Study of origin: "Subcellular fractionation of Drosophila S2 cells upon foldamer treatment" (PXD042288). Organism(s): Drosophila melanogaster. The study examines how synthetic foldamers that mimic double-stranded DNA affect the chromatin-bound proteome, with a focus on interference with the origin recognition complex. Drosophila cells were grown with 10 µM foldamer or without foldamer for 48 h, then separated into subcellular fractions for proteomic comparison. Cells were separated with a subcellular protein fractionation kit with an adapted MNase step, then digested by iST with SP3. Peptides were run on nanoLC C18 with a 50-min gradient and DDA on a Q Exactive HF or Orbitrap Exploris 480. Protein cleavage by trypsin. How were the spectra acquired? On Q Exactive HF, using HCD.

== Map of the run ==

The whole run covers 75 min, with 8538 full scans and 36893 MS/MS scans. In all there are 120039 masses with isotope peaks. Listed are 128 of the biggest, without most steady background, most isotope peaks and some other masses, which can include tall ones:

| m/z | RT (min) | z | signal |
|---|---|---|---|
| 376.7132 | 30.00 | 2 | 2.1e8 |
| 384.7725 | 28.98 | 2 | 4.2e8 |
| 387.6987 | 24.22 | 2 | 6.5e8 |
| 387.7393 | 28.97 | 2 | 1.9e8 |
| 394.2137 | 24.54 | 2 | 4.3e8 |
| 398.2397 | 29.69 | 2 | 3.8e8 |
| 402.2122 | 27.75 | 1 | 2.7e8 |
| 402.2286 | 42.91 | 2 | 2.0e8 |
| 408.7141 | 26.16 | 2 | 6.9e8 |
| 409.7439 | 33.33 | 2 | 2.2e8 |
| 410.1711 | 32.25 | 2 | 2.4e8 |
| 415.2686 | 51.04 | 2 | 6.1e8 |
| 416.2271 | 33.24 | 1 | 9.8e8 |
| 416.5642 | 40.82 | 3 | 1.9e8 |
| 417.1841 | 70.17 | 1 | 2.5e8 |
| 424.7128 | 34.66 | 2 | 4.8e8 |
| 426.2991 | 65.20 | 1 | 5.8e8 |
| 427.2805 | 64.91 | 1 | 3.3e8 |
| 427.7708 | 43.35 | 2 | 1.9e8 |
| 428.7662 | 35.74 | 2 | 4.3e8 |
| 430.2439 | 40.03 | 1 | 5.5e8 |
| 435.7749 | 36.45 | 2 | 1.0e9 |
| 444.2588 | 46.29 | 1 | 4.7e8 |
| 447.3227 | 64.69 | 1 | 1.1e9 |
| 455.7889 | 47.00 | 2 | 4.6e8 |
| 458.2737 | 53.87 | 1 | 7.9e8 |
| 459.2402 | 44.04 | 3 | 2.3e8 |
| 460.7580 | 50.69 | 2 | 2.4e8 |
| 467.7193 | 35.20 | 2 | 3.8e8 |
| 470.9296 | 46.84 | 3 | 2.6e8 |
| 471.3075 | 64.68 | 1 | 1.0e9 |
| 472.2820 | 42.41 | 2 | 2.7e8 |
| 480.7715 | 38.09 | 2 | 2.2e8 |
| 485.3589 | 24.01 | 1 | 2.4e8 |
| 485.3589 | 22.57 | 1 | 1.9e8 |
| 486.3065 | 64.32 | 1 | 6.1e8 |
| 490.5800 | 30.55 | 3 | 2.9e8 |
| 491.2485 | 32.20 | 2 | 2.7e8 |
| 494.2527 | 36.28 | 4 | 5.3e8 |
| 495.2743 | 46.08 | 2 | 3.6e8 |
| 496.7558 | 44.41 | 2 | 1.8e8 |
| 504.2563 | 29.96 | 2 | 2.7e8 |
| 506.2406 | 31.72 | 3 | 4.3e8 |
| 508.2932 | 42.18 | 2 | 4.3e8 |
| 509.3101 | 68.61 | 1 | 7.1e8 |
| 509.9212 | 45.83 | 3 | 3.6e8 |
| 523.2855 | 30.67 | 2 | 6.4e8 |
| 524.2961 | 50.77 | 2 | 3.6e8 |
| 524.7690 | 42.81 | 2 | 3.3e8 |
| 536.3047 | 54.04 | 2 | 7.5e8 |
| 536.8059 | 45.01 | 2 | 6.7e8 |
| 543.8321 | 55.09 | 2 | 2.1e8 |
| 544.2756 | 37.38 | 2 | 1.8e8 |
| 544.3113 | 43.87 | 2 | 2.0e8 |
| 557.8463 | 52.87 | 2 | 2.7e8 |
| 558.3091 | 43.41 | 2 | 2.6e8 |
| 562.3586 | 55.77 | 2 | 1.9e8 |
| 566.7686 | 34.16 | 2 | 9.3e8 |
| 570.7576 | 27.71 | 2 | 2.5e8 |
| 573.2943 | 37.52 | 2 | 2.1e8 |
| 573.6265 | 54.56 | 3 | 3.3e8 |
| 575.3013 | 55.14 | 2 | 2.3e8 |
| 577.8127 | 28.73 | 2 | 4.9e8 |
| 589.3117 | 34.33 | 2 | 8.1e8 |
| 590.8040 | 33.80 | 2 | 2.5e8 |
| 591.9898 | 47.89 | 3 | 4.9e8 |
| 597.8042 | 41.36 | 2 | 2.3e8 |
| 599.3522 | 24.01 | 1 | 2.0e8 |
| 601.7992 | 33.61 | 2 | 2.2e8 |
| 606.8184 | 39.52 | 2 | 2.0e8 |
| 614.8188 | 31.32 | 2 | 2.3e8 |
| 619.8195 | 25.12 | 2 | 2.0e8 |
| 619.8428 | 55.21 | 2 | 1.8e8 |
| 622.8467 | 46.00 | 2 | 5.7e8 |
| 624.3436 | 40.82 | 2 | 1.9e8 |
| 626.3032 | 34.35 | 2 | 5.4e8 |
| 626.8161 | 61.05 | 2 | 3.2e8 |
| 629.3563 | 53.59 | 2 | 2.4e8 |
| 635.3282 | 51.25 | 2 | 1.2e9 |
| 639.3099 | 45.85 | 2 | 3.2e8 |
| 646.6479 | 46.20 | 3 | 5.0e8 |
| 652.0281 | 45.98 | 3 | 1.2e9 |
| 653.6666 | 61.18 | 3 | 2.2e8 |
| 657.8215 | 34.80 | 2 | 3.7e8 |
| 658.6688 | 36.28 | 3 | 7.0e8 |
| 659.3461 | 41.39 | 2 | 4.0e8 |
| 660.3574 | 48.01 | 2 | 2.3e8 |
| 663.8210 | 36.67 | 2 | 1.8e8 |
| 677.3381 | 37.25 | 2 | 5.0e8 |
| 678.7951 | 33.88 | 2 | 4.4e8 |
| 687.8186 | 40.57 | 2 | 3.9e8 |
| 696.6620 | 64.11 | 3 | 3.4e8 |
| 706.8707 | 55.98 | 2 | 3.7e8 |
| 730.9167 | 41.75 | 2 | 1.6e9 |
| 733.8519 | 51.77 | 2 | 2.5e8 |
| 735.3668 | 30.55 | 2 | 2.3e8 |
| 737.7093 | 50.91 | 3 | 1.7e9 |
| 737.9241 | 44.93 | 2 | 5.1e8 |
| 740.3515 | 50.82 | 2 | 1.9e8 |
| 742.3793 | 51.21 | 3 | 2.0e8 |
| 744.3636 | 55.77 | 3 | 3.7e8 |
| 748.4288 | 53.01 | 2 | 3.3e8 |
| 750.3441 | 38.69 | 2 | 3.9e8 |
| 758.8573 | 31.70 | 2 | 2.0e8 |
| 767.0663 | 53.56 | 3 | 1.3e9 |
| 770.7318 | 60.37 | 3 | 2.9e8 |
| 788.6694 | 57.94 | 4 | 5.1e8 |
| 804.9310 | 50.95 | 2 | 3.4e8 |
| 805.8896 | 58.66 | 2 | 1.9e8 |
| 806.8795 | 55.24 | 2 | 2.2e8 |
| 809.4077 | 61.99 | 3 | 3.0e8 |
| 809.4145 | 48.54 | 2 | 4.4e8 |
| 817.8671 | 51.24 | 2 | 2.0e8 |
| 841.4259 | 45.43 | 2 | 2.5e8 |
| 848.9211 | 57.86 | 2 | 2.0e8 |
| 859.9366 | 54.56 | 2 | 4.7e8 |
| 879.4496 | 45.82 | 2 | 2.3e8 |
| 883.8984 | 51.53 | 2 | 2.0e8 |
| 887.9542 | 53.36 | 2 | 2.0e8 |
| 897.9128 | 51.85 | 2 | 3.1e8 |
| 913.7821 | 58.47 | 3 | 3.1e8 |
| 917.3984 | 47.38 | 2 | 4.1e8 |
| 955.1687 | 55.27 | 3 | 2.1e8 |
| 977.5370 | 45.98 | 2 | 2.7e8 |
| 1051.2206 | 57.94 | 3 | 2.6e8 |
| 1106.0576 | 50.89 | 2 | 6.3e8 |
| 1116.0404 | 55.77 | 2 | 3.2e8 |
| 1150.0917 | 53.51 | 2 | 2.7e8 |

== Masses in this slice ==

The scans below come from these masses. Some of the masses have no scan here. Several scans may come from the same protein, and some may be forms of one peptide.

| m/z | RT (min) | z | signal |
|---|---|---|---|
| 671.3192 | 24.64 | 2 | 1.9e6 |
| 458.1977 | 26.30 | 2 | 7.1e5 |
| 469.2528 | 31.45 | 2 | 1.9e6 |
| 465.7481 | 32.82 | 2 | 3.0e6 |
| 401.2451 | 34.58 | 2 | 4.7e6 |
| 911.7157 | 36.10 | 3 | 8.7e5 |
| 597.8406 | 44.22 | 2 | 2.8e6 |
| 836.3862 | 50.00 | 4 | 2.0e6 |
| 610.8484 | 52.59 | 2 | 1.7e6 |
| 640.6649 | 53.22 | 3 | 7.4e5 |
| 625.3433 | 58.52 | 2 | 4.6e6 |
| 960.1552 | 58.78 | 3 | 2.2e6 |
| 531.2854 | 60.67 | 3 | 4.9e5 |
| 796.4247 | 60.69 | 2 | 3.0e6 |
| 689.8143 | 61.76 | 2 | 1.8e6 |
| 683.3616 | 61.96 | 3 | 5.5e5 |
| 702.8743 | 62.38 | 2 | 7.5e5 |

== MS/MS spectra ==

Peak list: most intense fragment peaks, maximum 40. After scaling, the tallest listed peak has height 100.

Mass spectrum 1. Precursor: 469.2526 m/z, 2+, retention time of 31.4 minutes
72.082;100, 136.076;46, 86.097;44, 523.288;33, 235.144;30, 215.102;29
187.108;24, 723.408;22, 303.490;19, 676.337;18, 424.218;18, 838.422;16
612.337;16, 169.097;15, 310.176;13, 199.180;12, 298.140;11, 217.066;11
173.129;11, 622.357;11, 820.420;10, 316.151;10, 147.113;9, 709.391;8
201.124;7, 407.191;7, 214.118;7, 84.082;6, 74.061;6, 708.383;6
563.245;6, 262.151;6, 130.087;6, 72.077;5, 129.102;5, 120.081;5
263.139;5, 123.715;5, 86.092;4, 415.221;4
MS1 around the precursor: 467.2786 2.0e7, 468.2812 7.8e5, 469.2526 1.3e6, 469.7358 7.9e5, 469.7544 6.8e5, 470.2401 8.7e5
Sequences that fit:
  VDTVVNYK, 99%
Protein: Mitotic spindle assembly checkpoint protein MAD2A (mad2, Q9VRQ2)
Peak identities:
72.082;100 [imm(V)], 136.076;46 [imm(Y)], 86.097;44 [n/a], 523.288;33 [y4], 235.144;30 [n/a], 215.102;29 [b2]
187.108;24 [a2], 723.408;22 [y6], 303.490;19 [n/a], 676.337;18 [n/a], 424.218;18 [y3], 838.422;16 [y7]
612.337;16 [n/a], 169.097;15 [n/a], 310.176;13 [y2], 199.180;12 [n/a], 298.140;11 [b3-H2O], 217.066;11 [n/a]
173.129;11 [int(TV-CO)], 622.357;11 [y5], 820.420;10 [y7-H2O], 316.151;10 [b3], 147.113;9 [y1], 709.391;8 [n/a]
201.124;7 [int(TV)], 407.191;7 [y3-NH3], 214.118;7 [int(VN)], 84.082;6 [imm(K-NH3)], 74.061;6 [imm(T)], 708.383;6 [n/a]
563.245;6 [n/a], 262.151;6 [y4²⁺], 130.087;6 [y1-NH3], 72.077;5 [n/a], 129.102;5 [y1-H2O], 120.081;5 [n/a]
263.139;5 [n/a], 123.715;5 [n/a], 86.092;4 [n/a], 415.221;4 [b4]

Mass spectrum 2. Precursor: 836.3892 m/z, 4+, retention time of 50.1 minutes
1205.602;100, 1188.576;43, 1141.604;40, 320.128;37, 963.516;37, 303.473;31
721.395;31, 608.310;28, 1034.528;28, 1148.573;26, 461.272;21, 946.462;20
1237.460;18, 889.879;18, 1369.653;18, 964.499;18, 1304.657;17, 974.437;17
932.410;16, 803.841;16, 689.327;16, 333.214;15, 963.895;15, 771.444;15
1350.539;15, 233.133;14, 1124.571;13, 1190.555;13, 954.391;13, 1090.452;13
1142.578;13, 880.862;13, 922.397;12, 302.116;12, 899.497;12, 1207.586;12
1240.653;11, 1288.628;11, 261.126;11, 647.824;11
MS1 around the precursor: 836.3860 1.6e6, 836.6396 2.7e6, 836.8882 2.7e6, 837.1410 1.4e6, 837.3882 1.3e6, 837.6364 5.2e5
Sequences that fit: no confident match

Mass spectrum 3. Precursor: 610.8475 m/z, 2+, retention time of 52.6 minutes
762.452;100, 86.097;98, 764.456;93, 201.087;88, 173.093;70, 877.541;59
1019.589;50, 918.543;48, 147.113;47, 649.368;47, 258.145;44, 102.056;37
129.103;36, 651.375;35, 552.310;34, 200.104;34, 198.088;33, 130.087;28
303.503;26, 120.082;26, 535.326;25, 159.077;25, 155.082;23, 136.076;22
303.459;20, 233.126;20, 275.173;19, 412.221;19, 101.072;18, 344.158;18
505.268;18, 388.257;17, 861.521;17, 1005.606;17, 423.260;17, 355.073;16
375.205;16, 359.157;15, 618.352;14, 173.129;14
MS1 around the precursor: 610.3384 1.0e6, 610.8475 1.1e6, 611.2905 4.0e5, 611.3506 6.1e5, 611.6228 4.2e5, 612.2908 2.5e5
Sequences that fit:
  GSAQIIVEYLK, 99%
Protein: Mitotic spindle assembly checkpoint protein MAD2A (mad2, Q9VRQ2)
Peak identities:
762.452;100 [n/a], 86.097;98 [imm(L/I)], 764.456;93 [y6], 201.087;88 [n/a], 173.093;70 [n/a], 877.541;59 [y7]
1019.589;50 [n/a], 918.543;48 [n/a], 147.113;47 [y1], 649.368;47 [n/a], 258.145;44 [n/a], 102.056;37 [imm(E)]
129.103;36 [y1-H2O], 651.375;35 [y5], 552.310;34 [y4], 200.104;34 [n/a], 198.088;33 [b3-H2O], 130.087;28 [y1-NH3]
303.503;26 [n/a], 120.082;26 [n/a], 535.326;25 [n/a], 159.077;25 [n/a], 155.082;23 [n/a], 136.076;22 [imm(Y)]
303.459;20 [n/a], 233.126;20 [n/a], 275.173;19 [n/a], 412.221;19 [n/a], 101.072;18 [imm(Q)], 344.158;18 [b4]
505.268;18 [int(IVEY)], 388.257;17 [n/a], 861.521;17 [n/a], 1005.606;17 [y8], 423.260;17 [y3], 355.073;16 [n/a]
375.205;16 [n/a], 359.157;15 [n/a], 618.352;14 [n/a], 173.129;14 [n/a]

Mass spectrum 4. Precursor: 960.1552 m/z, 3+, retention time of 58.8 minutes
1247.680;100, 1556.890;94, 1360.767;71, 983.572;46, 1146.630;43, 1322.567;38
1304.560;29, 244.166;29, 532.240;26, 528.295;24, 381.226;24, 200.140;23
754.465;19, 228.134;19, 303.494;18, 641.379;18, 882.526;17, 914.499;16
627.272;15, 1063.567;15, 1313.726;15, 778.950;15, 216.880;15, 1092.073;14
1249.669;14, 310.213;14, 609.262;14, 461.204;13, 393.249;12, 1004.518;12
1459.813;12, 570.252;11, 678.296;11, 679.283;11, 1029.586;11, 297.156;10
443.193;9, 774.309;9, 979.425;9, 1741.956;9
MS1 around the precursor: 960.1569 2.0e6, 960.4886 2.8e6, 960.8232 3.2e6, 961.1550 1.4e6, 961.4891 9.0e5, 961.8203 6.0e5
Sequences that fit:
  QVSYAM[Oxidation]GPEGTGQPVITYTQLIFHPK, 99%
Protein: LD21067p (PAPLA1, Q9VLS7)
Peak identities:
1247.680;100 [y10], 1556.890;94 [y13], 1360.767;71 [y11], 983.572;46 [y8], 1146.630;43 [y9], 1322.567;38 [b13]
1304.560;29 [b13-H2O], 244.166;29 [y2], 532.240;26 [b5-NH3], 528.295;24 [y4], 381.226;24 [y3], 200.140;23 [a2]
754.465;19 [y6], 228.134;19 [b2], 303.494;18 [n/a], 641.379;18 [y5], 882.526;17 [y7], 914.499;16 [n/a]
627.272;15 [n/a], 1063.567;15 [y19²⁺], 1313.726;15 [n/a], 778.950;15 [y13²⁺], 216.880;15 [n/a], 1092.073;14 [y20²⁺]
1249.669;14 [n/a], 310.213;14 [int(PVI)], 609.262;14 [n/a], 461.204;13 [b4-NH3], 393.249;12 [n/a], 1004.518;12 [n/a]
1459.813;12 [y12], 570.252;11 [int(PEGTGQ)], 678.296;11 [b6-H2O], 679.283;11 [b6-NH3], 1029.586;11 [n/a], 297.156;10 [b3-H2O]
443.193;9 [n/a], 774.309;9 [n/a], 979.425;9 [b9], 1741.956;9 [y15]

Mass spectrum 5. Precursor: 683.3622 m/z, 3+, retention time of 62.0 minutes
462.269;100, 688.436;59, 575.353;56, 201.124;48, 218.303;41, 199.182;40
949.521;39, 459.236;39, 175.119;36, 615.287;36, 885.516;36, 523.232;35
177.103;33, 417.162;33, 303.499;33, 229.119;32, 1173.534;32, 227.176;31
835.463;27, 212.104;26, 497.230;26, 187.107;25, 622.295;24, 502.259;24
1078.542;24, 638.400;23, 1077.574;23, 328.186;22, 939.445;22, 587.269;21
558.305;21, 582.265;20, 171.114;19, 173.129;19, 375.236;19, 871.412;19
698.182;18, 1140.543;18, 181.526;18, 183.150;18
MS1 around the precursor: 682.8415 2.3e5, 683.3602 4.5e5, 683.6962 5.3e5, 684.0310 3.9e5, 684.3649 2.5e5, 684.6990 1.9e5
Sequences that fit:
  SDVDLLLTNQNM[Oxidation]LLSSIR, 99%
Protein: Ergic53, isoform A (ergic53, Q9V3A8)
Peak identities:
462.269;100 [y4], 688.436;59 [y6], 575.353;56 [y5], 201.124;48 [n/a], 218.303;41 [n/a], 199.182;40 [n/a]
949.521;39 [y8], 459.236;39 [n/a], 175.119;36 [y1], 615.287;36 [n/a], 885.516;36 [y8-CH4SO], 523.232;35 [n/a]
177.103;33 [n/a], 417.162;33 [b4], 303.499;33 [n/a], 229.119;32 [n/a], 1173.534;32 [n/a], 227.176;31 [n/a]
835.463;27 [n/a], 212.104;26 [n/a], 497.230;26 [n/a], 187.107;25 [n/a], 622.295;24 [n/a], 502.259;24 [n/a]
1078.542;24 [n/a], 638.400;23 [n/a], 1077.574;23 [y9], 328.186;22 [int(VDL)], 939.445;22 [n/a], 587.269;21 [n/a]
558.305;21 [n/a], 582.265;20 [n/a], 171.114;19 [n/a], 173.129;19 [n/a], 375.236;19 [y3], 871.412;19 [n/a]
698.182;18 [n/a], 1140.543;18 [n/a], 181.526;18 [n/a], 183.150;18 [n/a]

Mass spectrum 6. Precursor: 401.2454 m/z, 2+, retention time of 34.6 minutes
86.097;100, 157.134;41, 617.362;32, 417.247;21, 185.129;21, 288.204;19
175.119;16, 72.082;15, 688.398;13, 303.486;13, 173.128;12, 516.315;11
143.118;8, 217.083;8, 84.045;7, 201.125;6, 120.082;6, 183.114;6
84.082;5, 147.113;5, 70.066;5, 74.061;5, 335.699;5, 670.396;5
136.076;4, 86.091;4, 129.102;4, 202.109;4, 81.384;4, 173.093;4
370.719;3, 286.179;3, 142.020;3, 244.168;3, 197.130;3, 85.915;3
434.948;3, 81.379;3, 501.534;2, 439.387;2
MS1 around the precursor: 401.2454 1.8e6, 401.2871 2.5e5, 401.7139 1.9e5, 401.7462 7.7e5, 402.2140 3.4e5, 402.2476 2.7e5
Sequences that fit:
  LATVELR, 99%
Protein: LD01461p (CG17014, Q95RY2)
Peak identities:
86.097;100 [imm(L/I)], 157.134;41 [a2], 617.362;32 [y5], 417.247;21 [y3], 185.129;21 [b2], 288.204;19 [y2]
175.119;16 [y1], 72.082;15 [imm(V)], 688.398;13 [y6], 303.486;13 [n/a], 173.128;12 [int(TV-CO)], 516.315;11 [y4]
143.118;8 [n/a], 217.083;8 [n/a], 84.045;7 [imm(E-H2O)], 201.125;6 [int(TV)], 120.082;6 [n/a], 183.114;6 [int(TV-H2O)]
84.082;5 [n/a], 147.113;5 [n/a], 70.066;5 [n/a], 74.061;5 [imm(T)], 335.699;5 [y6-H2O²⁺], 670.396;5 [y6-H2O]
136.076;4 [n/a], 86.091;4 [n/a], 129.102;4 [n/a], 202.109;4 [n/a], 81.384;4 [n/a], 173.093;4 [int(AT)]
370.719;3 [n/a], 286.179;3 [b3], 142.020;3 [n/a], 244.168;3 [n/a], 197.130;3 [n/a], 85.915;3 [n/a]
434.948;3 [n/a], 81.379;3 [n/a], 501.534;2 [n/a], 439.387;2 [n/a]

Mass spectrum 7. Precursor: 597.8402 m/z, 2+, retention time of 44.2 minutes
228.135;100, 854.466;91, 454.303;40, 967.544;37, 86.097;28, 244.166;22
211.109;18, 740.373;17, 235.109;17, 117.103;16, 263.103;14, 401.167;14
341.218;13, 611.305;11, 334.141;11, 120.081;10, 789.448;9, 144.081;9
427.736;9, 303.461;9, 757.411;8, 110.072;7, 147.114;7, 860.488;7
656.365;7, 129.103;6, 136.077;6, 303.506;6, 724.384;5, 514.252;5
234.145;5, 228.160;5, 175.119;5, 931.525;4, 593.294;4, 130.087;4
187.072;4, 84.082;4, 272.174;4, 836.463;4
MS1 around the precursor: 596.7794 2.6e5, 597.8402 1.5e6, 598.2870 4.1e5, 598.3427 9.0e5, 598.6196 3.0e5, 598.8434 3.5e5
Sequences that fit:
  VQLPTSDPLPK, 99%
Protein: LD21067p (PAPLA1, Q9VLS7)
Peak identities:
228.135;100 [b2], 854.466;91 [y8], 454.303;40 [y4], 967.544;37 [y9], 86.097;28 [imm(L/I)], 244.166;22 [y2]
211.109;18 [b2-NH3], 740.373;17 [y7-NH3], 235.109;17 [n/a], 117.103;16 [n/a], 263.103;14 [n/a], 401.167;14 [int(PTSD)]
341.218;13 [b3], 611.305;11 [int(PTSDPL)], 334.141;11 [n/a], 120.081;10 [n/a], 789.448;9 [n/a], 144.081;9 [n/a]
427.736;9 [y8²⁺], 303.461;9 [n/a], 757.411;8 [y7], 110.072;7 [n/a], 147.114;7 [y1], 860.488;7 [n/a]
656.365;7 [y6], 129.103;6 [y1-H2O], 136.077;6 [n/a], 303.506;6 [n/a], 724.384;5 [n/a], 514.252;5 [n/a]
234.145;5 [n/a], 228.160;5 [n/a], 175.119;5 [n/a], 931.525;4 [n/a], 593.294;4 [n/a], 130.087;4 [y1-NH3]
187.072;4 [n/a], 84.082;4 [imm(K-NH3)], 272.174;4 [n/a], 836.463;4 [y8-H2O]
Probably co-isolated: DFAAGGISAAVSK (2+), giving 234.145 y2, 263.103 b2, 334.141 b3, 789.448 y9, 860.488 y10, 931.525 y11

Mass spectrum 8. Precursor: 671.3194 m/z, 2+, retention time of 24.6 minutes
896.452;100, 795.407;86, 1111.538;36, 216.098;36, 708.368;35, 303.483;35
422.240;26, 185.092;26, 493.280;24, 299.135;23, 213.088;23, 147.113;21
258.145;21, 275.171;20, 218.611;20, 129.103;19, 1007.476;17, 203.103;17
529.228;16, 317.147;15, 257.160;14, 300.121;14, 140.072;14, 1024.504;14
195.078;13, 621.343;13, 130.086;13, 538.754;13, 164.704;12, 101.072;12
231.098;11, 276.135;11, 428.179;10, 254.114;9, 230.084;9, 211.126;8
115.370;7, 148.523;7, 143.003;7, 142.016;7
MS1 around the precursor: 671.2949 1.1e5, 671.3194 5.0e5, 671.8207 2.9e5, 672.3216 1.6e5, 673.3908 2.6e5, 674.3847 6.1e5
Sequences that fit:
  ETSQTSSQAFQK, 99%
Protein: LD21067p (PAPLA1, Q9VLS7)
Peak identities:
896.452;100 [y8], 795.407;86 [y7], 1111.538;36 [y10], 216.098;36 [int(SQ)], 708.368;35 [y6], 303.483;35 [n/a]
422.240;26 [y3], 185.092;26 [n/a], 493.280;24 [y4], 299.135;23 [int(TSQ-H2O)], 213.088;23 [b2-H2O], 147.113;21 [y1]
258.145;21 [y2-NH3], 275.171;20 [y2], 218.611;20 [n/a], 129.103;19 [y1-H2O], 1007.476;17 [y9-NH3], 203.103;17 [a2]
529.228;16 [b5-H2O], 317.147;15 [int(TSQ)], 257.160;14 [y2-H2O], 300.121;14 [b3-H2O], 140.072;14 [n/a], 1024.504;14 [y9]
195.078;13 [n/a], 621.343;13 [y5], 130.086;13 [y1-NH3], 538.754;13 [n/a], 164.704;12 [n/a], 101.072;12 [imm(Q)]
231.098;11 [b2], 276.135;11 [int(FQ)], 428.179;10 [b4-H2O], 254.114;9 [n/a], 230.084;9 [n/a], 211.126;8 [n/a]
115.370;7 [n/a], 148.523;7 [n/a], 143.003;7 [n/a], 142.016;7 [n/a]

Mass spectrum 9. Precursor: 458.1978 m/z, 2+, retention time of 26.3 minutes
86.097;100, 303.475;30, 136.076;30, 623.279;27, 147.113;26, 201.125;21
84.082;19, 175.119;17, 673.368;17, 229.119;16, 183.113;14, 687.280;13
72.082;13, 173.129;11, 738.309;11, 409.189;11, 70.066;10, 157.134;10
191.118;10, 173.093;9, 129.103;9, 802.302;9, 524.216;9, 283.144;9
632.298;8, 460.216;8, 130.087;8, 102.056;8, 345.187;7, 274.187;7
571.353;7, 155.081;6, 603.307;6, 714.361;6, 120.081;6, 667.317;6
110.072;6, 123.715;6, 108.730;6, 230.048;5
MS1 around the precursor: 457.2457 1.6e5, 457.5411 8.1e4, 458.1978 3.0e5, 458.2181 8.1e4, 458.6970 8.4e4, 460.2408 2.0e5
Sequences that fit:
  LDYDSM[Oxidation]R, 99%
Protein: Probable cytochrome P450 6a20 (Cyp6a20, Q9V773)
Peak identities:
86.097;100 [imm(L/I)], 303.475;30 [n/a], 136.076;30 [imm(Y)], 623.279;27 [y5-CH4SO], 147.113;26 [n/a], 201.125;21 [a2]
84.082;19 [n/a], 175.119;17 [y1], 673.368;17 [n/a], 229.119;16 [b2], 183.113;14 [n/a], 687.280;13 [y5]
72.082;13 [n/a], 173.129;11 [n/a], 738.309;11 [y6-CH4SO], 409.189;11 [y3], 70.066;10 [n/a], 157.134;10 [n/a]
191.118;10 [n/a], 173.093;9 [n/a], 129.103;9 [n/a], 802.302;9 [y6], 524.216;9 [y4], 283.144;9 [n/a]
632.298;8 [n/a], 460.216;8 [y4-CH4SO], 130.087;8 [n/a], 102.056;8 [n/a], 345.187;7 [y3-CH4SO], 274.187;7 [n/a]
571.353;7 [n/a], 155.081;6 [n/a], 603.307;6 [n/a], 714.361;6 [n/a], 120.081;6 [n/a], 667.317;6 [n/a]
110.072;6 [n/a], 123.715;6 [n/a], 108.730;6 [n/a], 230.048;5 [n/a]

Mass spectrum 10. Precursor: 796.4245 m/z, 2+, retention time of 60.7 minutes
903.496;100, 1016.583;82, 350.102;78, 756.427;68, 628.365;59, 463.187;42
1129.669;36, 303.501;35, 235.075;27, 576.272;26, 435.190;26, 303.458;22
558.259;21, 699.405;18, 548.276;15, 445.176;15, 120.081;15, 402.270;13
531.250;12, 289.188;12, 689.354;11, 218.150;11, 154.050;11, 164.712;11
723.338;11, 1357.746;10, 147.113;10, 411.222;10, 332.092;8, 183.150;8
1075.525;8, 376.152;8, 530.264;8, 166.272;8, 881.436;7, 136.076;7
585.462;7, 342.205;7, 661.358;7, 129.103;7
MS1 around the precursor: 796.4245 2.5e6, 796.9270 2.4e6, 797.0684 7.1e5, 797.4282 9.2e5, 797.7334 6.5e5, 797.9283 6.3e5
Sequences that fit:
  SM[Oxidation]DLLLFGAPELAAK, 99%
Protein: Probable cytochrome P450 6a20 (Cyp6a20, Q9V773)
Peak identities:
903.496;100 [y9], 1016.583;82 [y10], 350.102;78 [b3], 756.427;68 [y8], 628.365;59 [y6], 463.187;42 [b4]
1129.669;36 [y11], 303.501;35 [n/a], 235.075;27 [b2], 576.272;26 [b5], 435.190;26 [a4], 303.458;22 [n/a]
558.259;21 [b5-H2O], 699.405;18 [y7], 548.276;15 [a5], 445.176;15 [b4-H2O], 120.081;15 [imm(F)], 402.270;13 [y4]
531.250;12 [n/a], 289.188;12 [y3], 689.354;11 [b6], 218.150;11 [y2], 154.050;11 [n/a], 164.712;11 [n/a]
723.338;11 [n/a], 1357.746;10 [n/a], 147.113;10 [y1], 411.222;10 [int(APEL)], 332.092;8 [b3-H2O], 183.150;8 [n/a]
1075.525;8 [n/a], 376.152;8 [int(M[Oxidation]DL)], 530.264;8 [n/a], 166.272;8 [n/a], 881.436;7 [n/a], 136.076;7 [n/a]
585.462;7 [n/a], 342.205;7 [int(DLL)], 661.358;7 [a6], 129.103;7 [y1-H2O]

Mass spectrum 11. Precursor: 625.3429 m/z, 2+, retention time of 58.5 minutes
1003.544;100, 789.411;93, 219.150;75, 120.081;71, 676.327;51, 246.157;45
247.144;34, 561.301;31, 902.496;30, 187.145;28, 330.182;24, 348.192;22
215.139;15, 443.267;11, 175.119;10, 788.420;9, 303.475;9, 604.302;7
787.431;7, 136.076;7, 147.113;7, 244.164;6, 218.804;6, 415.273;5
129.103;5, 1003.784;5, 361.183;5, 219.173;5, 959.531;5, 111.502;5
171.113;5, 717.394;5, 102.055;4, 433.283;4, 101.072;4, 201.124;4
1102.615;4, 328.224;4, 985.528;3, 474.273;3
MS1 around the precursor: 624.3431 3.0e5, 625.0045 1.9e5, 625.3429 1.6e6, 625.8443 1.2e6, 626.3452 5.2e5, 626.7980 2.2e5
Sequences that fit:
  FVTILDSLDAR, 99%
Protein: LD01461p (CG17014, Q95RY2)
Peak identities:
1003.544;100 [y9], 789.411;93 [y7], 219.150;75 [a2], 120.081;71 [imm(F)], 676.327;51 [y6], 246.157;45 [y2]
247.144;34 [b2], 561.301;31 [y5], 902.496;30 [y8], 187.145;28 [int(TI-CO)], 330.182;24 [b3-H2O], 348.192;22 [b3]
215.139;15 [int(TI)], 443.267;11 [b4-H2O], 175.119;10 [y1], 788.420;9 [n/a], 303.475;9 [n/a], 604.302;7 [n/a]
787.431;7 [n/a], 136.076;7 [n/a], 147.113;7 [n/a], 244.164;6 [n/a], 218.804;6 [n/a], 415.273;5 [n/a]
129.103;5 [n/a], 1003.784;5 [n/a], 361.183;5 [y3], 219.173;5 [n/a], 959.531;5 [n/a], 111.502;5 [n/a]
171.113;5 [n/a], 717.394;5 [n/a], 102.055;4 [n/a], 433.283;4 [n/a], 101.072;4 [n/a], 201.124;4 [int(VT)]
1102.615;4 [y10], 328.224;4 [int(TIL)], 985.528;3 [y9-H2O], 474.273;3 [y4]

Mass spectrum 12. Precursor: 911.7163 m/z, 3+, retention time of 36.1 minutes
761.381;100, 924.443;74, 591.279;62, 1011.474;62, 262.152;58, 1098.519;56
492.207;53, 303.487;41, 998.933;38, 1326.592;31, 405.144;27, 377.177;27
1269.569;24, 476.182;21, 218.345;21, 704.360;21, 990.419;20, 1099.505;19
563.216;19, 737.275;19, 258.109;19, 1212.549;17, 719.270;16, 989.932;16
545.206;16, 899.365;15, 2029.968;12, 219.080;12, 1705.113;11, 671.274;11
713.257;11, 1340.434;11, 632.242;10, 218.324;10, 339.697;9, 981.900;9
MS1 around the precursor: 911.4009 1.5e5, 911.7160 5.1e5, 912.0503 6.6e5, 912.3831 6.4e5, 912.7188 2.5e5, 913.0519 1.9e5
Sequences that fit:
  ADAM[Oxidation]ASSSPSGSGGGGNGGNSSYGLVDDSR, 99%
Protein: LD01461p (CG17014, Q95RY2)
Peak identities:
761.381;100 [y7], 924.443;74 [y8], 591.279;62 [y5], 1011.474;62 [y9], 262.152;58 [y2], 1098.519;56 [y10]
492.207;53 [y4], 303.487;41 [n/a], 998.933;38 [y22²⁺], 1326.592;31 [y13], 405.144;27 [b4], 377.177;27 [y3]
1269.569;24 [y12], 476.182;21 [b5], 218.345;21 [n/a], 704.360;21 [y6], 990.419;20 [y22-NH3²⁺], 1099.505;19 [n/a]
563.216;19 [b6], 737.275;19 [b8], 258.109;19 [b3], 1212.549;17 [y11], 719.270;16 [b8-H2O], 989.932;16 [y22-H2O²⁺]
545.206;16 [b6-H2O], 899.365;15 [n/a], 2029.968;12 [n/a], 219.080;12 [int(AM[Oxidation])], 1705.113;11 [n/a], 671.274;11 [n/a]
713.257;11 [n/a], 1340.434;11 [n/a], 632.242;10 [b7-H2O], 218.324;10 [n/a], 339.697;9 [n/a], 981.900;9 [n/a]

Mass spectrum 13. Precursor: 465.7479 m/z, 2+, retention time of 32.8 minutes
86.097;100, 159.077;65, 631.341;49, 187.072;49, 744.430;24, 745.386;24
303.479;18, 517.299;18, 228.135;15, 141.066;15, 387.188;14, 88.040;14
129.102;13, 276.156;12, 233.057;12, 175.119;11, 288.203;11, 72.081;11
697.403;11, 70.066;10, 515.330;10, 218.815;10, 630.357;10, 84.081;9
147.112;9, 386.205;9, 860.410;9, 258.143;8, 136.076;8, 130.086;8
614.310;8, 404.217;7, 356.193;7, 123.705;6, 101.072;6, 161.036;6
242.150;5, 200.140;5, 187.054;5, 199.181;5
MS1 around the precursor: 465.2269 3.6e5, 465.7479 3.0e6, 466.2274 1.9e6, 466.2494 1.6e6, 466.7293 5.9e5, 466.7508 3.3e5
Sequences that fit:
  DALNLQEK, 99%
Protein: LD01461p (CG17014, Q95RY2)
Peak identities:
86.097;100 [imm(L/I)], 159.077;65 [a2], 631.341;49 [y5], 187.072;49 [b2], 744.430;24 [y6], 745.386;24 [n/a]
303.479;18 [n/a], 517.299;18 [y4], 228.135;15 [int(LN)], 141.066;15 [n/a], 387.188;14 [y3-NH3], 88.040;14 [a1]
129.102;13 [y1-H2O], 276.156;12 [y2], 233.057;12 [n/a], 175.119;11 [n/a], 288.203;11 [n/a], 72.081;11 [n/a]
697.403;11 [n/a], 70.066;10 [n/a], 515.330;10 [n/a], 218.815;10 [n/a], 630.357;10 [n/a], 84.081;9 [imm(K-NH3)]
147.112;9 [y1], 386.205;9 [y3-H2O], 860.410;9 [n/a], 258.143;8 [y2-H2O], 136.076;8 [n/a], 130.086;8 [y1-NH3]
614.310;8 [y5-NH3], 404.217;7 [y3], 356.193;7 [int(NLQ)], 123.705;6 [n/a], 101.072;6 [imm(Q)], 161.036;6 [n/a]
242.150;5 [int(LQ)], 200.140;5 [int(LN-CO)], 187.054;5 [n/a], 199.181;5 [n/a]
Probably co-isolated: ADDDNLLR (2+), giving 175.119 y1, 288.203 y2, 515.330 y4, 630.357 y5, 745.386 y6, 860.410 y7

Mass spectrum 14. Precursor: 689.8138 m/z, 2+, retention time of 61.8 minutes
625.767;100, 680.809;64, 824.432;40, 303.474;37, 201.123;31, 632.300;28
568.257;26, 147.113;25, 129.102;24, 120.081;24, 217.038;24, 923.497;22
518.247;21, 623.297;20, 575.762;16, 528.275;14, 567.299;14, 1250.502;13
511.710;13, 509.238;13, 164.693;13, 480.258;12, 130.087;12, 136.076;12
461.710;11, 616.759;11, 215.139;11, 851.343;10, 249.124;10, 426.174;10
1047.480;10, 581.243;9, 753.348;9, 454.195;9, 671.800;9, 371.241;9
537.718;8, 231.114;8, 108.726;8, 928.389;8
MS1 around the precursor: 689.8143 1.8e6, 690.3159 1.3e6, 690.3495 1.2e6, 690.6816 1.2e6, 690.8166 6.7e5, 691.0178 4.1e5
Sequences that fit: unidentified

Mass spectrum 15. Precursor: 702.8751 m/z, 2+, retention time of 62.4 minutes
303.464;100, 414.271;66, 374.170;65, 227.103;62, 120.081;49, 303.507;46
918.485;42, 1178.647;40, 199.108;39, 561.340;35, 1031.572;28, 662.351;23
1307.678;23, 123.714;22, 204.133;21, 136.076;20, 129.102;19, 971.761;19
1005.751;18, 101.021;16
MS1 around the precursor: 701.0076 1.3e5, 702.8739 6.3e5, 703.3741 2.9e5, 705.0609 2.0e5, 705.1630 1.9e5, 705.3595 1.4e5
Sequences that fit:
  PEFIELDFPLGK, 99%
Protein: LD21067p (PAPLA1, Q9VLS7)
Peak identities:
303.464;100 [n/a], 414.271;66 [y4], 374.170;65 [b3], 227.103;62 [b2], 120.081;49 [imm(F)], 303.507;46 [n/a]
918.485;42 [y8], 1178.647;40 [y10], 199.108;39 [a2], 561.340;35 [y5], 1031.572;28 [y9], 662.351;23 [n/a]
1307.678;23 [y11], 123.714;22 [n/a], 204.133;21 [y2], 136.076;20 [n/a], 129.102;19 [y1-H2O], 971.761;19 [n/a]
1005.751;18 [n/a], 101.021;16 [n/a]

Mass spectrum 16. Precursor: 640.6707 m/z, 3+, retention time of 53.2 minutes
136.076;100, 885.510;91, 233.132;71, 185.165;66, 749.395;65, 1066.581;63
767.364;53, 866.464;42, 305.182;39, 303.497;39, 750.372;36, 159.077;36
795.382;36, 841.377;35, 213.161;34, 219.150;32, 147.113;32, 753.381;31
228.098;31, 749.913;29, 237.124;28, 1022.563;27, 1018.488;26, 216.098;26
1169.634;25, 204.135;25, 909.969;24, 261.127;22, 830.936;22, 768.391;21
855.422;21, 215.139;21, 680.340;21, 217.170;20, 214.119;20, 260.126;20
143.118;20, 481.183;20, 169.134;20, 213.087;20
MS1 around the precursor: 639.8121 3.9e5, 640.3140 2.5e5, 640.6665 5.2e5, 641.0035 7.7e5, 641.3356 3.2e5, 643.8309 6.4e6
Sequences that fit: none found

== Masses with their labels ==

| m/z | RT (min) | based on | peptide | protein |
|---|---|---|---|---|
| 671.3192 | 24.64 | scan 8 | ETSQTSSQAFQK | PAPLA1 |
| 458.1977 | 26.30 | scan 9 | LDYDSM[Oxidation]R | Cyp6a20 |
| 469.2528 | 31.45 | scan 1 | VDTVVNYK | mad2 |
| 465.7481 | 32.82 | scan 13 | DALNLQEK | LD01461p (Q95RY2) |
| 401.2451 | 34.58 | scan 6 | LATVELR | LD01461p (Q95RY2) |
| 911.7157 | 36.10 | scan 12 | ADAM[Oxidation]ASSSPSGSGGGGNGGNSSYGLVDDSR | LD01461p (Q95RY2) |
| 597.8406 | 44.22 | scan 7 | VQLPTSDPLPK | PAPLA1 |
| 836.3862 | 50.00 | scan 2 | no label | - |
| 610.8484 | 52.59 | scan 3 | GSAQIIVEYLK | mad2 |
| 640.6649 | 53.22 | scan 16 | no label | - |
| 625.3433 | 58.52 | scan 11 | FVTILDSLDAR | LD01461p (Q95RY2) |
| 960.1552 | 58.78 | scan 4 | QVSYAM[Oxidation]GPEGTGQPVITYTQLIFHPK | PAPLA1 |
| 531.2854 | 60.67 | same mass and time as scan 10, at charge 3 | SM[Oxidation]DLLLFGAPELAAK | Cyp6a20 |
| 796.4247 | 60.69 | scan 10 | SM[Oxidation]DLLLFGAPELAAK | Cyp6a20 |
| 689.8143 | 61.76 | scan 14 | no label | - |
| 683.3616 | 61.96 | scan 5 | SDVDLLLTNQNM[Oxidation]LLSSIR | ergic53 |
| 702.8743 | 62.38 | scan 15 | PEFIELDFPLGK | PAPLA1 |

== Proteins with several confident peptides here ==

- Scans 1 and 3: 2 peptides of Mitotic spindle assembly checkpoint protein MAD2A (mad2, Q9VRQ2). These scans cover residues 15-25 and 197-204 of its 207 residues.
- Scans 4, 7, 8 and 15: 4 peptides of LD21067p (PAPLA1, Q9VLS7). These scans cover residues 1723-1759, 1881-1892 and 1923-1934 of its 2016 residues.
- Scans 6, 11, 12 and 13: 4 peptides of LD01461p (CG17014, Q95RY2). These scans cover residues 50-79, 91-101, 108-115 and 154-160 of its 262 residues.
- Scans 9 and 10: 2 peptides of Probable cytochrome P450 6a20 (Cyp6a20, Q9V773). These scans cover residues 221-235 and 346-352 of its 501 residues.